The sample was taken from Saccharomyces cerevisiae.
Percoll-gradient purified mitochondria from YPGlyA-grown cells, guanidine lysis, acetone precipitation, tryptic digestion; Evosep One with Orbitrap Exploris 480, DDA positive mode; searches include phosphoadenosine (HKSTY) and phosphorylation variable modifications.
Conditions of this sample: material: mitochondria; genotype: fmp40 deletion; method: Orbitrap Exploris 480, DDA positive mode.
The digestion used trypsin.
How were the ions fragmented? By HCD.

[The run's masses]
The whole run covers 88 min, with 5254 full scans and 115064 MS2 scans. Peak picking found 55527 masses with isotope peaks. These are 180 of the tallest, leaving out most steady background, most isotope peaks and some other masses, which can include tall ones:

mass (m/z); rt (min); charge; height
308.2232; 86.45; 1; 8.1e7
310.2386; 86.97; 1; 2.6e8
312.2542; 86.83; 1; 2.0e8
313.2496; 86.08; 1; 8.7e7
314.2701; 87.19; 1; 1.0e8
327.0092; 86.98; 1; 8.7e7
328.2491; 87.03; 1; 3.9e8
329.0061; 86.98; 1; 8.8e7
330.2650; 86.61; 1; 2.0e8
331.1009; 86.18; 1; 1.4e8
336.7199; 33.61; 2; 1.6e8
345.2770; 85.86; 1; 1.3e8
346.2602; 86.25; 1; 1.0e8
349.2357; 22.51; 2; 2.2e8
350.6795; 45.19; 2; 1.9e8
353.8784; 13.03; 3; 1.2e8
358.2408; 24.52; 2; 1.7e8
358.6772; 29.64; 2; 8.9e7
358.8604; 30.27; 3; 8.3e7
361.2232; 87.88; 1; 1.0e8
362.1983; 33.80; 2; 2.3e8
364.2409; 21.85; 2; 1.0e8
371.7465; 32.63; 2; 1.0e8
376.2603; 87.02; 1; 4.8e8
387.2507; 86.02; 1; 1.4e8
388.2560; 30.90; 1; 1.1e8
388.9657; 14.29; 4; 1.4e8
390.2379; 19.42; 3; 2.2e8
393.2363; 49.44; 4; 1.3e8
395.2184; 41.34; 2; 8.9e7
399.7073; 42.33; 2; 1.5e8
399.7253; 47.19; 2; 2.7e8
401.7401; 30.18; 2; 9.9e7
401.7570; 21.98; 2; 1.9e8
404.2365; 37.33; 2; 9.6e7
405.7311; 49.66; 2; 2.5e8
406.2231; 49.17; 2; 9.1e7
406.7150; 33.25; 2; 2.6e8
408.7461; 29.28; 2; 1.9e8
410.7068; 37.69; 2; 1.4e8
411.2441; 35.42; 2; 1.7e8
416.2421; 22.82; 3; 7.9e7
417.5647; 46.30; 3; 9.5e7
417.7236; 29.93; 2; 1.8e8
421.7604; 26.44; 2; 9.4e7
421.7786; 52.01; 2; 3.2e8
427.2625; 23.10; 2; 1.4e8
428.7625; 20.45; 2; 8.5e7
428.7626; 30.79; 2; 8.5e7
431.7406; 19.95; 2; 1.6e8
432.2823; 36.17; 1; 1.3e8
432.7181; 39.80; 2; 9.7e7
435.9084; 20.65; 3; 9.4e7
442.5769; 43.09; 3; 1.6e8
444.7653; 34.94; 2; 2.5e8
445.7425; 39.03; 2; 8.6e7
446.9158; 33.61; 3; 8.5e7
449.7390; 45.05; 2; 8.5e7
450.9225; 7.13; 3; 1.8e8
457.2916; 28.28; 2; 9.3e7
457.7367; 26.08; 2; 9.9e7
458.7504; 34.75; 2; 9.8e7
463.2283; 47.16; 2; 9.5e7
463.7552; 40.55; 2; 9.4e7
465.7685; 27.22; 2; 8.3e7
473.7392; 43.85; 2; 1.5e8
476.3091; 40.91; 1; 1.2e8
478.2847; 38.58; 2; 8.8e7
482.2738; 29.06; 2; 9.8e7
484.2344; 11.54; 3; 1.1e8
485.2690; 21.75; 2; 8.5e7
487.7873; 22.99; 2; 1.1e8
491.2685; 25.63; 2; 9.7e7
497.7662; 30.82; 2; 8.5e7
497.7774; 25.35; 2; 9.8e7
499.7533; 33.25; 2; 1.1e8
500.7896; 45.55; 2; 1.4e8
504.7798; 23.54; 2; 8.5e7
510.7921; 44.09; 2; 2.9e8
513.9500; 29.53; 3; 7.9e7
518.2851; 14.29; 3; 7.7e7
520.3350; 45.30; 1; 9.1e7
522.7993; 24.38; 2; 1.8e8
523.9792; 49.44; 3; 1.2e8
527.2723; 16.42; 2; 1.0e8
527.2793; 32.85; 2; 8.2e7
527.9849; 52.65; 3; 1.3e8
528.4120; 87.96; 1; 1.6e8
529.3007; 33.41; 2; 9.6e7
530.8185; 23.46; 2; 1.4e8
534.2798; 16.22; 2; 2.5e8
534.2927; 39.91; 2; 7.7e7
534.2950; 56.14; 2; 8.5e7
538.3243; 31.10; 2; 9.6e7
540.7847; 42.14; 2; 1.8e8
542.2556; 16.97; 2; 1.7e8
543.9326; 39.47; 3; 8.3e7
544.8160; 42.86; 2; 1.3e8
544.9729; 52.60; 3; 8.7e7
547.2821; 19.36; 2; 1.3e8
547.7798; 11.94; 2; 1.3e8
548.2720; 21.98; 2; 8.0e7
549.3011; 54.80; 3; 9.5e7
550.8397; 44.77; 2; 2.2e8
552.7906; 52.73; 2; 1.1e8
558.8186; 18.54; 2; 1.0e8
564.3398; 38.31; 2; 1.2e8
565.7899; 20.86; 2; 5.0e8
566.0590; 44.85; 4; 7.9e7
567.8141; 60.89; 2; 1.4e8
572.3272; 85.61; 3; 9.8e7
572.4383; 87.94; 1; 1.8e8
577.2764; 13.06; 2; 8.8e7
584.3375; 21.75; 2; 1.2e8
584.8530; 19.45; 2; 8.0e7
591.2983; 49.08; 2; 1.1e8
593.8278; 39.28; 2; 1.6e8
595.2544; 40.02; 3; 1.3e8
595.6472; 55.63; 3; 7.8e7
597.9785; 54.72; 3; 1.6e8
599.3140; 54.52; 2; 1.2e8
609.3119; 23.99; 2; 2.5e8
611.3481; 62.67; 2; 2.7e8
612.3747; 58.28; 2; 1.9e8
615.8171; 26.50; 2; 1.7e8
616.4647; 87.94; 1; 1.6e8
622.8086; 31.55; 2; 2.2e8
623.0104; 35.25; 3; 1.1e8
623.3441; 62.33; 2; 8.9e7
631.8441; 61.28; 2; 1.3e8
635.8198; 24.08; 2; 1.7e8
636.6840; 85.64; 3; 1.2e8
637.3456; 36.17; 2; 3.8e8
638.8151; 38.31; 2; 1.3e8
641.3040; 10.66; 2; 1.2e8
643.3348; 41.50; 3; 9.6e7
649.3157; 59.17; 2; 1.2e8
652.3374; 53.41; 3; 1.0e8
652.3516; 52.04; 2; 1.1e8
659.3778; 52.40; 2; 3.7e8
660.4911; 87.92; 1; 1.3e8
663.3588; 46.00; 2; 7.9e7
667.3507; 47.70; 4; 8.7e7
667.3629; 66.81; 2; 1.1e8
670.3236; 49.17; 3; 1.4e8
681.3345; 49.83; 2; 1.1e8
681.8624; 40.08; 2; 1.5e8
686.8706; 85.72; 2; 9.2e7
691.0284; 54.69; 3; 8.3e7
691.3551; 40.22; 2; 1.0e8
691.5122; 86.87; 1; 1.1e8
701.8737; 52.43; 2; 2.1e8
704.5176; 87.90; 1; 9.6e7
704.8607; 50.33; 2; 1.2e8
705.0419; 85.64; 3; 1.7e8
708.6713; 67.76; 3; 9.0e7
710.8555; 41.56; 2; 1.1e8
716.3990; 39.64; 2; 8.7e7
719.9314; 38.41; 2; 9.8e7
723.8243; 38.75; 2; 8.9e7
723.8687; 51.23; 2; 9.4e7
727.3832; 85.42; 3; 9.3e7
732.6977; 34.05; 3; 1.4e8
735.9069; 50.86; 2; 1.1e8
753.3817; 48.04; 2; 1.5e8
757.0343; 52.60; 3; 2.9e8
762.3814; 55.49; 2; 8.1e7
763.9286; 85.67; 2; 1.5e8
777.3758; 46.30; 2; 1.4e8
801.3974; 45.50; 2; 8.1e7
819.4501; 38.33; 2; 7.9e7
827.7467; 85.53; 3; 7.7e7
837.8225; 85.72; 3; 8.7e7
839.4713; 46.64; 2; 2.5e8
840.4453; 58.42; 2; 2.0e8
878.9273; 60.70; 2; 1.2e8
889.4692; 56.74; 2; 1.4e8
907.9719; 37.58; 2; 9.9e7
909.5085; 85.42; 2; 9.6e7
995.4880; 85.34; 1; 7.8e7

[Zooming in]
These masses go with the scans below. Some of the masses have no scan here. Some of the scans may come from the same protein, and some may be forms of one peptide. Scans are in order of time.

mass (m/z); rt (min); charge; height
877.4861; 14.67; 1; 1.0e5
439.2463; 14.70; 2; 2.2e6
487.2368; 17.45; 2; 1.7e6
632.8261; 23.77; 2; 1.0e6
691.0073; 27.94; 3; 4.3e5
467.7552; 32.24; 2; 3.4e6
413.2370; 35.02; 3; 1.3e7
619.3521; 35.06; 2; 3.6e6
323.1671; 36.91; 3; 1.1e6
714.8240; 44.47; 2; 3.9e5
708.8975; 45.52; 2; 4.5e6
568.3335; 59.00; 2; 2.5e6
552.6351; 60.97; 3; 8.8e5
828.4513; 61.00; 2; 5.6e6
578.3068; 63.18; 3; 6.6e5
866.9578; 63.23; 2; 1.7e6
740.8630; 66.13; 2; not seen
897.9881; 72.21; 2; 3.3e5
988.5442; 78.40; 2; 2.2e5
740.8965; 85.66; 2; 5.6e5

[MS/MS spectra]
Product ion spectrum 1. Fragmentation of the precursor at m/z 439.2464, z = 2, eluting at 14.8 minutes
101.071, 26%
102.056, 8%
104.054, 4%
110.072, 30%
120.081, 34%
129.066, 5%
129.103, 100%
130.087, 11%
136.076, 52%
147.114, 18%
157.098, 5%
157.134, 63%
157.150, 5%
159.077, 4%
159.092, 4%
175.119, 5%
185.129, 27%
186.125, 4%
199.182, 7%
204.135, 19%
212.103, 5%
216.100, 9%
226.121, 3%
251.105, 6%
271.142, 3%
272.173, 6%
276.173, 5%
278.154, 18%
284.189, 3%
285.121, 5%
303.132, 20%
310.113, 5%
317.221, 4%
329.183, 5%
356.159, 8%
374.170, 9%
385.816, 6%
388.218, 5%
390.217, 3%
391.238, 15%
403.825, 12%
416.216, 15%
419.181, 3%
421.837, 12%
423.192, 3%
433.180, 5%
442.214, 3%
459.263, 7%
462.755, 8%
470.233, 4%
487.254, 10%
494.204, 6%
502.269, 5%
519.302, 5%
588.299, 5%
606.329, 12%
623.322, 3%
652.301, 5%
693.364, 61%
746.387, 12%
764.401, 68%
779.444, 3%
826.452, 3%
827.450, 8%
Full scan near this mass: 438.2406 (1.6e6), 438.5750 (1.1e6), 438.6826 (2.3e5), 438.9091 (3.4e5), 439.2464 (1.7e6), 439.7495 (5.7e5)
Fragment assignments:
- imm. Q, 101.071
- imm. M, 104.054
- y1-H2O, 129.103
- y1-NH3, 130.087
- y1, 147.114
- a2, 157.134
- b2, 185.129
- y2, 278.154
- internal SSQ-H2O, 285.121
- internal SSQ, 303.132
- internal SQI, 329.183
- internal ASSQ, 374.170
- y3, 391.238
- internal SSQI, 416.216
- b5-NH3, 470.233
- b5, 487.254
- y4-NH3, 502.269
- y4, 519.302
- y5, 606.329
- y6, 693.364
- y7-H2O, 746.387
- y7, 764.401
Potential peptides:
* IASSQIMK, 99%

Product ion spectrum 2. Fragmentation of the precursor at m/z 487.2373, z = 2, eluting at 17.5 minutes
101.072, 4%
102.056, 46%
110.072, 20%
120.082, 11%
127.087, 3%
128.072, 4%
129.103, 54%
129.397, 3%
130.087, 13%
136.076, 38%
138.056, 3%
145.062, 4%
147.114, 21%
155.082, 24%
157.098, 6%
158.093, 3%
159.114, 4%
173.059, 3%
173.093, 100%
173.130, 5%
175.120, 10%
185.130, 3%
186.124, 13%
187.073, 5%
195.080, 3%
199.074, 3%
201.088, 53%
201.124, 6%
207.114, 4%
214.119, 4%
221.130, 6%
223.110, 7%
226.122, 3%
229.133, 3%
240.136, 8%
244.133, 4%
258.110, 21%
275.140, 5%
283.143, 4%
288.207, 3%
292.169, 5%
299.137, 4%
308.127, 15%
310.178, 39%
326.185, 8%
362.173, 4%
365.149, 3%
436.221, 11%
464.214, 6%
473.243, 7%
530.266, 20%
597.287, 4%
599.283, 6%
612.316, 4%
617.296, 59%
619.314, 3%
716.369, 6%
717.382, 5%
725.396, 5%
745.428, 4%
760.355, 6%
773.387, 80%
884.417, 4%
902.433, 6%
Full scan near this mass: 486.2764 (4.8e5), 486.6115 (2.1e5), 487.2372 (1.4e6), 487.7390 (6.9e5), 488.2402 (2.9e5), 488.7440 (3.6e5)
Fragment assignments:
- imm. E, 102.056
- y1-H2O, 129.103
- y1-NH3, 130.087
- imm. Y, 136.076
- internal SG, 145.062
- y1, 147.114
- internal GV, 157.098
- a2, 173.093
- internal EG, 187.073
- b2, 201.088
- internal GVS-H2O, 226.122
- internal GVS, 244.133
- b3, 258.110
- y2-H2O, 292.169
- internal SGY, 308.127
- y2, 310.178
- y3, 473.243
- y4, 530.266
- y5-H2O, 599.283
- y5, 617.296
- y6, 716.369
- y7, 773.387
- y8-H2O, 884.417
- y8, 902.433
Potential peptides:
* AEGVSGYYK, 99%

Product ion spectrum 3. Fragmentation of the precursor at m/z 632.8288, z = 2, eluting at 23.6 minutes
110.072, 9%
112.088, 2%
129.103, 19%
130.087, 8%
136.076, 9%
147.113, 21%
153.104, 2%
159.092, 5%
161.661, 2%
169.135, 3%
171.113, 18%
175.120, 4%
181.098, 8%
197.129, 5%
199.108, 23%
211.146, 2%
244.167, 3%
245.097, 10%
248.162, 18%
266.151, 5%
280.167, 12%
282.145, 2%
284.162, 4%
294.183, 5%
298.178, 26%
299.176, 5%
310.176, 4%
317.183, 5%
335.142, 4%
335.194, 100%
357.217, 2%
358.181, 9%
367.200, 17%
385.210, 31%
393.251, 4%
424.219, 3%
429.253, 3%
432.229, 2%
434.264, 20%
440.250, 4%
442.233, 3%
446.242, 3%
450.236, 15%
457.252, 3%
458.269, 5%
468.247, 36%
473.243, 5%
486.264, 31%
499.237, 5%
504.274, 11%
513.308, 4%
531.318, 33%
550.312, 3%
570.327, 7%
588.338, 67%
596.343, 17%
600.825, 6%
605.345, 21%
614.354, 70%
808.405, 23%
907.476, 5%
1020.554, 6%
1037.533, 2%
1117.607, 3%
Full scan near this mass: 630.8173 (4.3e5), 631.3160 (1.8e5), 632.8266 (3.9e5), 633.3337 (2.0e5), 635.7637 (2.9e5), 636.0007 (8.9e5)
Fragment assignments:
- imm. H, 110.072
- y1-H2O, 129.103
- y1-NH3, 130.087
- imm. Y, 136.076
- y1, 147.113
- b2-CH4SO, 181.098
- b2, 245.097
- b3-CH4SO, 294.183
- y2, 310.176
- b3, 358.181
- b4-CH4SO, 393.251
- a4, 429.253
- b4, 457.252
- y3, 473.243
- prec-CH4SO++, 600.825
- y6, 808.405
- y7, 907.476
- y8, 1020.554
- y9, 1117.607
Potential peptides:
* M[+15.9949]PLVPTHYYK, 90%

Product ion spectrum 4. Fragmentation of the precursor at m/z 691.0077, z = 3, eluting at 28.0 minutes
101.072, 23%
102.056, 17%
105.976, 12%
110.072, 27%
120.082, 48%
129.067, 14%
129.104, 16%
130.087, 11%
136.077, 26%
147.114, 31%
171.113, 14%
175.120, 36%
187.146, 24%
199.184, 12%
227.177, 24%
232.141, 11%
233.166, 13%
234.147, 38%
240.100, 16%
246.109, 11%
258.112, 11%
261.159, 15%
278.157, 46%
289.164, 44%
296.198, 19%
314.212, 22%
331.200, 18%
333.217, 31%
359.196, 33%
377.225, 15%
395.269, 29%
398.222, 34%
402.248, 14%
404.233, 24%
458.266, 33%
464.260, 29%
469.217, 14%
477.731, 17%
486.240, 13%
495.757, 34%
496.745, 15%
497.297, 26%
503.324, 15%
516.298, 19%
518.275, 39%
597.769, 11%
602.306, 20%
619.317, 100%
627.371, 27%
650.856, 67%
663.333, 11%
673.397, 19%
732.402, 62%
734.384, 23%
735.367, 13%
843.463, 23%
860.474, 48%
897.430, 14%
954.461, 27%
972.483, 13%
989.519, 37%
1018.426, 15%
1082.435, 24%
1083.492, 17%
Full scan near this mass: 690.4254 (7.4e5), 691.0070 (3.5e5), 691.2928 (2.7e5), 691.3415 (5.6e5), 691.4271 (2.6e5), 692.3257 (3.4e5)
Fragment assignments:
- imm. Q, 101.072
- imm. E, 102.056
- imm. H, 110.072
- imm. F, 120.082
- y1, 175.120
- a2, 233.166
- b2, 261.159
- b3, 398.222
- y3, 404.233
- b9-NH3++, 469.217
- b9++, 477.731
- y8-H2O++, 486.240
- b4, 497.297
- y4, 518.275
- b11-NH3++, 597.769
- y5-NH3, 602.306
- y5, 619.317
- y6, 732.402
- y7, 860.474
- b8, 897.430
- b9, 954.461
- y8-NH3, 972.483
- y8, 989.519
Potential peptides:
* LFHVNGNN[+0.9840]GQEQLTNTQR, 45%
* LFHVN[+0.9840]GNNGQEQLTNTQR, 35%
* LFHVNGN[+0.9840]NGQEQLTNTQR, 10%

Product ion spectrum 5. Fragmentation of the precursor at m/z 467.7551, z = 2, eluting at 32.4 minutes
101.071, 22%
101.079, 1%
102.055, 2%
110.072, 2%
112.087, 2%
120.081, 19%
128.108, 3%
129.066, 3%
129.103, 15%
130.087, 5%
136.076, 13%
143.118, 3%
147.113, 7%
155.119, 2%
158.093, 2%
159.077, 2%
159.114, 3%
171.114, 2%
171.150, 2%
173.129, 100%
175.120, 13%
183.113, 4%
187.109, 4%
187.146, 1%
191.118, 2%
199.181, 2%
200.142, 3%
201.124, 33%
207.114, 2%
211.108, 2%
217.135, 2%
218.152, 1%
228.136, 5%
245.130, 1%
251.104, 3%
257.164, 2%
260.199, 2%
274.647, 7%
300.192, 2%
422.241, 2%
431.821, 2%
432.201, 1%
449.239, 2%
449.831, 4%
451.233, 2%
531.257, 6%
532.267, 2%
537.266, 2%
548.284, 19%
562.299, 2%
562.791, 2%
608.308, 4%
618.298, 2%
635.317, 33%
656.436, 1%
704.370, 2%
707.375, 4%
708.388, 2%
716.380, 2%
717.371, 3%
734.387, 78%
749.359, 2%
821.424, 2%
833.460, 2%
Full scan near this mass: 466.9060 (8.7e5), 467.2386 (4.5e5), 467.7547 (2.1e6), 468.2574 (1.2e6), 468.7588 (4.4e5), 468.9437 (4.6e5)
Fragment assignments:
- imm. E, 102.055
- imm. R-NH3, 112.087
- imm. F, 120.081
- y1-NH3, 158.093
- internal VS-CO, 159.114
- a2, 173.129
- y1, 175.120
- b2-H2O, 183.113
- internal VS, 187.109
- b2, 201.124
- internal PF-CO, 217.135
- internal PF, 245.130
- y4++, 274.647
- b3, 300.192
- y3, 451.233
- y4-NH3, 531.257
- y4, 548.284
- y5, 635.317
- y6-H2O, 716.380
- y6, 734.387
- y7, 833.460
Potential peptides:
* TVVSPFER, 99%

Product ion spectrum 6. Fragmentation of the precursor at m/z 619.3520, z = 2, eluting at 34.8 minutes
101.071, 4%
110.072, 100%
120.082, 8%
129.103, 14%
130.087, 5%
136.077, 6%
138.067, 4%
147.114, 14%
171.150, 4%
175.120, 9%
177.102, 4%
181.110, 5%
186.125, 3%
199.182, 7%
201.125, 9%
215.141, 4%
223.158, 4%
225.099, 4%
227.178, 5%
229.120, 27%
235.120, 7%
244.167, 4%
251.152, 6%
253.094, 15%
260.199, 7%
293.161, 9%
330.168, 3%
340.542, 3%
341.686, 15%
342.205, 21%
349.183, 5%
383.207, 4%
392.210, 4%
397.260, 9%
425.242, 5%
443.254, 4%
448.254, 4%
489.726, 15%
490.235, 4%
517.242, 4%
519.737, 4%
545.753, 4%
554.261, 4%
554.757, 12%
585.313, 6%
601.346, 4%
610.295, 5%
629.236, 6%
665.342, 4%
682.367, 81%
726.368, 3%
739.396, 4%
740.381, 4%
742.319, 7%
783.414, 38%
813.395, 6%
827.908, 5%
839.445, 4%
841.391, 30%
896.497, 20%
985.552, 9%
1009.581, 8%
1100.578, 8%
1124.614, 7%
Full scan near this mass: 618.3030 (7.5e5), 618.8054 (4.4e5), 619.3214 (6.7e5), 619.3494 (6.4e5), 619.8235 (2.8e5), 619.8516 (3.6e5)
Fragment assignments:
- imm. H, 110.072
- y1, 175.120
- internal LL-CO, 199.182
- a2, 201.125
- internal LT, 215.141
- internal LL, 227.178
- b2, 229.120
- internal PH, 235.120
- y5++, 293.161
- y6++, 341.686
- b3, 342.205
- y3, 349.183
- y7-H2O++, 383.207
- y7++, 392.210
- internal DLLT, 443.254
- y4, 448.254
- y5, 585.313
- y6-NH3, 665.342
- y6, 682.367
- y7, 783.414
- y8, 896.497
- y9, 1009.581
- y10, 1124.614
Potential peptides:
* IDLLTPHVSSR, 99%

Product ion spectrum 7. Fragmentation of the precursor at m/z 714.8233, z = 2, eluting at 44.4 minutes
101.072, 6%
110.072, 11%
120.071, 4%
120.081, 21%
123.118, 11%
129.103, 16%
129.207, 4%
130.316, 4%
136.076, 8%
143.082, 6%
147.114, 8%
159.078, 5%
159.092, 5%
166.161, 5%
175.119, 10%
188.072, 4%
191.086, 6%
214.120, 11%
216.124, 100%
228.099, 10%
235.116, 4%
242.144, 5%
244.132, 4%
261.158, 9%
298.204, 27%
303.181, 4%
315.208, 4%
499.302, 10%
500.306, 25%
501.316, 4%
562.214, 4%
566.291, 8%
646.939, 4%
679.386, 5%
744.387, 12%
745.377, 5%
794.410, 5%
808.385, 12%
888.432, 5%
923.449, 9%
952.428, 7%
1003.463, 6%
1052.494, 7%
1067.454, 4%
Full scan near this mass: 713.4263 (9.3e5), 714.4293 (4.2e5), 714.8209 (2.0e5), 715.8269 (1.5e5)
Fragment assignments:
- imm. F, 120.081
- y1-H2O, 129.103
- y1, 147.114
- b2, 159.078
- b3-H2O, 228.099
- y2-NH3, 244.132
- y2, 261.158
- y5, 566.291
- y6, 679.386
- y7, 794.410
- y8, 923.449
- y9, 1052.494
Potential peptides:
* ASSMEEDISAFNK, 99%

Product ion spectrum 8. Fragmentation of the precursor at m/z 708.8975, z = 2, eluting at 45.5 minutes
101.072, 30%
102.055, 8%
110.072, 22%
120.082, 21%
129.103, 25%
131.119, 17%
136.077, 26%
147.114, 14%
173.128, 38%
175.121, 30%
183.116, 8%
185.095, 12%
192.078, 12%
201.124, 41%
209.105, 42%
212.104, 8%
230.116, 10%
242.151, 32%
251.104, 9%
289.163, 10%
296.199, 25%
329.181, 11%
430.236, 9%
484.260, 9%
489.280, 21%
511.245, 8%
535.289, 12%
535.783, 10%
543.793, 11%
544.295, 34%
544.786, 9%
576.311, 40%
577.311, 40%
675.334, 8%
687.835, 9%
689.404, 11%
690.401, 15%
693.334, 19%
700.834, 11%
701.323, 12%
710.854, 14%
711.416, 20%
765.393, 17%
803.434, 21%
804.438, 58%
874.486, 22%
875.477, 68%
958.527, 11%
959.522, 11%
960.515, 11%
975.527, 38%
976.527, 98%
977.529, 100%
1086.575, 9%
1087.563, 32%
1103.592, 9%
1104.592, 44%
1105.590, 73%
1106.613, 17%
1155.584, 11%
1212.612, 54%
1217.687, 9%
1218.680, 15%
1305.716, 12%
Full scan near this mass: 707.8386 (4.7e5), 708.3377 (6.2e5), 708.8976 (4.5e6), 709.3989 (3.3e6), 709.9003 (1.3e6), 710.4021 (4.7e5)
Fragment assignments:
- imm. Q, 101.072
- a2, 173.128
- y1, 175.121
- b2-H2O, 183.116
- b2, 201.124
- y2, 289.163
- b3-H2O, 296.199
- internal SIQ, 329.181
- y4, 489.280
- y5, 576.311
- y6, 689.404
- y7, 803.434
- y8, 874.486
- y9, 975.527
- y10-NH3, 1086.575
- y10, 1103.592
Potential peptides:
* LSIQTANLSSLNR, 99%

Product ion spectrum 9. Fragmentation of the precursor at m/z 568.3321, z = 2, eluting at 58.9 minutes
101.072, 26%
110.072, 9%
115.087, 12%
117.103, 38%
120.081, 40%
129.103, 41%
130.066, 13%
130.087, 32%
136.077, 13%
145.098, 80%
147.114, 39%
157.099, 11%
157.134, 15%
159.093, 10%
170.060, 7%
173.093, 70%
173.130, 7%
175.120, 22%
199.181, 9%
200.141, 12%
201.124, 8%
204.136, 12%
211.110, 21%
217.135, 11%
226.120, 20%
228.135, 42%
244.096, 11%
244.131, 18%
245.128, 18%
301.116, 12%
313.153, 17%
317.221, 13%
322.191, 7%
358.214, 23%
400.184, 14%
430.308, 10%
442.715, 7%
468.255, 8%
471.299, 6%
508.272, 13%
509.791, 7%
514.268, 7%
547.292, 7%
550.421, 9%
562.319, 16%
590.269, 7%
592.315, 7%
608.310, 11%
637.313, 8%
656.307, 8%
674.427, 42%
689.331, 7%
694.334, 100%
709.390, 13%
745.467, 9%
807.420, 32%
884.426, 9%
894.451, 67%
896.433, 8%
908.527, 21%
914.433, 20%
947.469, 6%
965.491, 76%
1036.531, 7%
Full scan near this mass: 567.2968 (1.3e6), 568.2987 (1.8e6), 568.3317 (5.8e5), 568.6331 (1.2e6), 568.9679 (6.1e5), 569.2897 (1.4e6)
Fragment assignments:
- imm. Q, 101.072
- imm. F, 120.081
- y1-H2O, 129.103
- y1-NH3, 130.087
- imm. Y, 136.077
- y1, 147.114
- a2, 200.141
- y2, 204.136
- b2-NH3, 211.110
- b2, 228.135
- y3, 317.221
- internal PFL, 358.214
- y4, 430.308
- internal PFLL, 471.299
- y6, 674.427
- b6-NH3, 689.331
- y7, 745.467
- y8, 908.527
Potential peptides:
* VQYAPFLLGK, 99%

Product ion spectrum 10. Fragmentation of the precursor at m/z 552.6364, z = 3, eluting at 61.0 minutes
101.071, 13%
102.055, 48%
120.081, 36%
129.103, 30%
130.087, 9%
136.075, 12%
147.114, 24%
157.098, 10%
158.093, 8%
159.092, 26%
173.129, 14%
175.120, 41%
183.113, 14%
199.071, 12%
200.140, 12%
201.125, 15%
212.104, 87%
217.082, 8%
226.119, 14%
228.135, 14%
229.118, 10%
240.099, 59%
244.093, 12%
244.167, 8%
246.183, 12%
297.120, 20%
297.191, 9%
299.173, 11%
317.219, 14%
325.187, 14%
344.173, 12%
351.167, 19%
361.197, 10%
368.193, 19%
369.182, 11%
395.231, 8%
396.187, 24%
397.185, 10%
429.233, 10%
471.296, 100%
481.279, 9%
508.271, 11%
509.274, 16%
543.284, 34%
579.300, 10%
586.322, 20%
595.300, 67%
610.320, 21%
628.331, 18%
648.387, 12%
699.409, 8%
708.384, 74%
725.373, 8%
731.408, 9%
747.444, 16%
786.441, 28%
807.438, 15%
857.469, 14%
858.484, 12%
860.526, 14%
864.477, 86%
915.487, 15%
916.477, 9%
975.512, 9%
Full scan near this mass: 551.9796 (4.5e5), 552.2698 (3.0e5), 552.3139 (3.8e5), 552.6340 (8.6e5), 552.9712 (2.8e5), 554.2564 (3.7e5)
Fragment assignments:
- a1, 101.071
- imm. E, 102.055
- y1-H2O, 129.103
- y1-NH3, 130.087
- y1, 147.114
- a2, 200.140
- internal PGA, 226.119
- b2, 228.135
- y2, 246.183
- b3, 299.173
- y3, 317.219
- internal PGAV, 325.187
- b4-NH3, 395.231
- y5, 471.296
- b5-H2O, 481.279
- y6, 586.322
- b6-H2O, 610.320
- b6, 628.331
- y7, 699.409
- y8, 786.441
- y9, 915.487
Potential peptides:
* QVALSEIESLDPGAVK, 99%

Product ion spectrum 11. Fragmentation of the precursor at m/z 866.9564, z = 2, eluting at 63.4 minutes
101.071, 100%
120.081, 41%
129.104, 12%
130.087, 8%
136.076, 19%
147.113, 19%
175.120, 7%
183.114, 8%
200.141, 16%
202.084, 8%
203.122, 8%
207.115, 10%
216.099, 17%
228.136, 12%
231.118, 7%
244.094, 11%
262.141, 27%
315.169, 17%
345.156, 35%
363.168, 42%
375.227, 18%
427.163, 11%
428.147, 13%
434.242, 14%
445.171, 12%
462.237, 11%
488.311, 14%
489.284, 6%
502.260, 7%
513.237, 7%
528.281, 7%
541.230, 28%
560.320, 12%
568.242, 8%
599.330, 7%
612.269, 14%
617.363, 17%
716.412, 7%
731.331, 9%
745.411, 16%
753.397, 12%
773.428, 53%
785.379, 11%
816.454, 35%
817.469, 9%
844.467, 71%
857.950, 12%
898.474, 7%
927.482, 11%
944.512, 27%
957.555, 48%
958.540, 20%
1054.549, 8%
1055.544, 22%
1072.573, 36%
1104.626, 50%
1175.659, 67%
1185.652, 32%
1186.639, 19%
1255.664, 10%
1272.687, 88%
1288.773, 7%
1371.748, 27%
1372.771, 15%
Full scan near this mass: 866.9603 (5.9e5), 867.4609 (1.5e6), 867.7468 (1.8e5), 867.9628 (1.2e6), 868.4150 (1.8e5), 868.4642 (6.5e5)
Fragment assignments:
- a1, 101.071
- imm. F, 120.081
- y1, 175.120
- internal NI-CO, 200.141
- internal SN, 202.084
- a2, 216.099
- internal NI, 228.136
- b2, 244.094
- internal SNI, 315.169
- b4-H2O, 427.163
- b4-NH3, 428.147
- b4, 445.171
- y5, 489.284
- b5-NH3, 541.230
- y6, 560.320
- b6-NH3, 612.269
- y8, 716.412
- y16++, 745.411
- y9, 773.428
- y10, 844.467
- prec-H2O++, 857.950
- y11, 957.555
- y12, 1104.626
- y13, 1175.659
Potential peptides:
* QDSNIAFLAGGVAGAVSR, 99%

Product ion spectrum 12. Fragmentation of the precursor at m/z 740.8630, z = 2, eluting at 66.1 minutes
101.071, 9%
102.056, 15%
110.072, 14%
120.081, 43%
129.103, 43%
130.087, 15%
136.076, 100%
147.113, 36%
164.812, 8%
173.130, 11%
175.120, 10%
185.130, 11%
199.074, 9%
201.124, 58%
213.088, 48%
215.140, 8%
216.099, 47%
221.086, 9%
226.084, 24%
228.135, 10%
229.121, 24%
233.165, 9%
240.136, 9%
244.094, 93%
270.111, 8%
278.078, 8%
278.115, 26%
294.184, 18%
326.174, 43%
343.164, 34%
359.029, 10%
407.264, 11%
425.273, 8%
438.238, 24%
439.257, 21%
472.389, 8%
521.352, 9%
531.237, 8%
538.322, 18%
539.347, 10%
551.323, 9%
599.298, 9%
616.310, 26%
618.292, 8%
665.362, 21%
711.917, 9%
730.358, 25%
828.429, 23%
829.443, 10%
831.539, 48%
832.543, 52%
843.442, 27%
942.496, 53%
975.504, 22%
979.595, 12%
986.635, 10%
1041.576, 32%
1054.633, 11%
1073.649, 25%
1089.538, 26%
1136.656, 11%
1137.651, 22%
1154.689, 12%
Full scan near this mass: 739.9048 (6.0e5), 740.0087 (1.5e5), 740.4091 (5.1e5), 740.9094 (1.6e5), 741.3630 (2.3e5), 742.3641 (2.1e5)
Fragment assignments:
- imm. F, 120.081
- y1-H2O, 129.103
- y1-NH3, 130.087
- imm. Y, 136.076
- y1, 147.113
- a2, 201.124
- b2, 229.121
- y4, 438.238
- y5, 551.323
- y10-NH3++, 618.292
- y6, 665.362
- y7, 828.429
- y8, 975.504
- y9, 1089.538
Potential peptides:
* DLYNFYNIGYAK, 99%

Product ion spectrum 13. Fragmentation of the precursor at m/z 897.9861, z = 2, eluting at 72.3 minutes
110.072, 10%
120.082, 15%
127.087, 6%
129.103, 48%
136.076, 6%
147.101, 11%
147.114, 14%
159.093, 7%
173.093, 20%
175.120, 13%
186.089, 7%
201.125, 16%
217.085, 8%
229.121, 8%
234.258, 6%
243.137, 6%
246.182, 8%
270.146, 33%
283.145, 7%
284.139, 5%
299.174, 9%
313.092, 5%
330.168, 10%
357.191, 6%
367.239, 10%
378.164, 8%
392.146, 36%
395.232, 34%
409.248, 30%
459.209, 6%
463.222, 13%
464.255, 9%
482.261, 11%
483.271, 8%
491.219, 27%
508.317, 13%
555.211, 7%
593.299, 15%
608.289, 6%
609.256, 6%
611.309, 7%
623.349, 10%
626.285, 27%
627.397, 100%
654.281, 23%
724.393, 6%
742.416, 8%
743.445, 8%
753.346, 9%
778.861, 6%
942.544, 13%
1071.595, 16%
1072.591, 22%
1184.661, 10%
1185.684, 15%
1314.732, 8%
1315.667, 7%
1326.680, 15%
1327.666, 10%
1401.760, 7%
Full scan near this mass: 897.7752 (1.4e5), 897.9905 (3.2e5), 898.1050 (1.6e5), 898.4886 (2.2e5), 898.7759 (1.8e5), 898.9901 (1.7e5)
Fragment assignments:
- y1, 175.120
- internal LSE, 330.168
- a4, 367.239
- b4, 395.232
- internal SEIE, 459.209
- b5-H2O, 464.255
- b5, 482.261
- b6-H2O, 593.299
- b6, 611.309
- y6, 627.397
- b7, 724.393
- y7, 742.416
- y9, 942.544
- y10, 1071.595
- y11, 1184.661
Potential peptides:
* [-17.0265]-QVALSEIESLDPGAVKR, 99%

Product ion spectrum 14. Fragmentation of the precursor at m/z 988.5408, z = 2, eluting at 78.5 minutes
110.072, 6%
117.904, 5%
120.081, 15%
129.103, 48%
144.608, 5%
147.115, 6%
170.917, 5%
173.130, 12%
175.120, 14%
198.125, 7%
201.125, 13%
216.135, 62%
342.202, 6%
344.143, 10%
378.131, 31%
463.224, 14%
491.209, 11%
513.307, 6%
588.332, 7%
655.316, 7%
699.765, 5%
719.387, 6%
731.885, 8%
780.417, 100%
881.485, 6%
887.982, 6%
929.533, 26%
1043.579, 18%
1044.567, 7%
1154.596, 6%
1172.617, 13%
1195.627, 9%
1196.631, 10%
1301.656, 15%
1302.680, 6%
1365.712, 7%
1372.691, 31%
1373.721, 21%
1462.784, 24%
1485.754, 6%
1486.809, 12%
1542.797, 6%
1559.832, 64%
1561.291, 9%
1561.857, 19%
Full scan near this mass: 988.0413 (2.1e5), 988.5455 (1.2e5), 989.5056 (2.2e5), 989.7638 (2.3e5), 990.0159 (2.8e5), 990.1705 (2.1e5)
Fragment assignments:
- a2, 173.130
- y1, 175.120
- b2, 201.125
- b5, 513.307
- y5, 655.316
- y12++, 731.885
- y13++, 780.417
- y7, 881.485
- y15++, 887.982
- y9, 1195.627
- y9 isotope, 1196.631
- y11, 1365.712
- y12, 1462.784
- y13-NH3, 1542.797
- y13, 1559.832
Potential peptides:
* SISKPPGIWQLLSETYR via the M+1 peak, 99%

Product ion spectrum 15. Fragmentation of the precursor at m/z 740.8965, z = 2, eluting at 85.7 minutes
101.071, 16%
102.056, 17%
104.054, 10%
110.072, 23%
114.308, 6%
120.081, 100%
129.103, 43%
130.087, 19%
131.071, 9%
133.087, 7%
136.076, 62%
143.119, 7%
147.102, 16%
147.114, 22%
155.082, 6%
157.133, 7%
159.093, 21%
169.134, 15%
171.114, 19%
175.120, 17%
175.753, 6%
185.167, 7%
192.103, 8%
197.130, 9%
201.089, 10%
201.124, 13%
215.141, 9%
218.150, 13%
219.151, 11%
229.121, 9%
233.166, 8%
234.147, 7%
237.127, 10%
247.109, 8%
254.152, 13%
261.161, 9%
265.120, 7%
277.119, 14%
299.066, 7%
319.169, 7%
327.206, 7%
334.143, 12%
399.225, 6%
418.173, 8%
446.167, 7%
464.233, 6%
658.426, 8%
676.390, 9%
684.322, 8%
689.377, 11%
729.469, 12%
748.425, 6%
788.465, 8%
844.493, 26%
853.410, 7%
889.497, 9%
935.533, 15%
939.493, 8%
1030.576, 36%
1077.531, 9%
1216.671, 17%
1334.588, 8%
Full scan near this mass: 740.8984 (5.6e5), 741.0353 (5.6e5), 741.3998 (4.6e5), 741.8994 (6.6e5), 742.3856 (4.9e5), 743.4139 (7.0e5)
Fragment assignments:
- imm. Y, 136.076
- imm. W, 159.093
- y1, 175.120
- a2, 237.127
- b2-H2O, 247.109
- b2, 265.120
- b3-H2O, 334.143
- internal DALV, 399.225
- y6, 658.426
- y7, 729.469
- y8, 844.493
- y9, 1030.576
- y11, 1216.671
Potential peptides:
* YTSVWDALVTIGR, 99%

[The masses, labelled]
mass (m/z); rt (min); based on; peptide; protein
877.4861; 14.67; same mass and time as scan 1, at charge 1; IASSQIMK; IMG1
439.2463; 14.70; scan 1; IASSQIMK; IMG1
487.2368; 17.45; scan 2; AEGVSGYYK; YPR011C
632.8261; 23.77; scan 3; M[+15.9949]PLVPTHYYK; GCV1
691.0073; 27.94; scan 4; LFHVNGNN[+0.9840]GQEQLTNTQR (uncertain); YPR011C
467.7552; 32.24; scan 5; TVVSPFER; YPR011C
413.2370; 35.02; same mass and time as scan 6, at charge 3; IDLLTPHVSSR; IMG1
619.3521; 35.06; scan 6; IDLLTPHVSSR; IMG1
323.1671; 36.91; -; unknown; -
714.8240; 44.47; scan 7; ASSMEEDISAFNK; AIM22
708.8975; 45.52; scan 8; LSIQTANLSSLNR; YPR011C
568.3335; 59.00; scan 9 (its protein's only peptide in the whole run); VQYAPFLLGK; NCE101 (rests on one peptide)
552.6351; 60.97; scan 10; QVALSEIESLDPGAVK; IMG1
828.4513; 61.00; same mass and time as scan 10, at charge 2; QVALSEIESLDPGAVK; IMG1
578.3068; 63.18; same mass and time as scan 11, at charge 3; QDSNIAFLAGGVAGAVSR; YPR011C
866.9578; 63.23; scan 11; QDSNIAFLAGGVAGAVSR; YPR011C
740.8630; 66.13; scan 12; DLYNFYNIGYAK; AIM22
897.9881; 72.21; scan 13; [-17.0265]-QVALSEIESLDPGAVKR; IMG1
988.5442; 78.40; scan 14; SISKPPGIWQLLSETYR via the M+1 peak; YPR011C
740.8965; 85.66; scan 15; YTSVWDALVTIGR; YPR011C

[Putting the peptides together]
- Scans 1, 6, 10 and 13: 4 peptides of Large ribosomal subunit protein bL19m (IMG1, P25626). These scans cover residues 35-59 and 133-143 of its 169 residues.
- Scans 2, 4, 5, 8, 11, 14 and 15: 7 peptides of Uncharacterized mitochondrial carrier YPR011C (YPR011C, Q12251). These scans cover residues 20-45, 108-125, 150-162, 167-183 and 275-296 of its 326 residues.
- Scans 7 and 12: 2 peptides of Putative lipoate-protein ligase A (AIM22, P47051). These scans cover residues 75-99 of its 409 residues.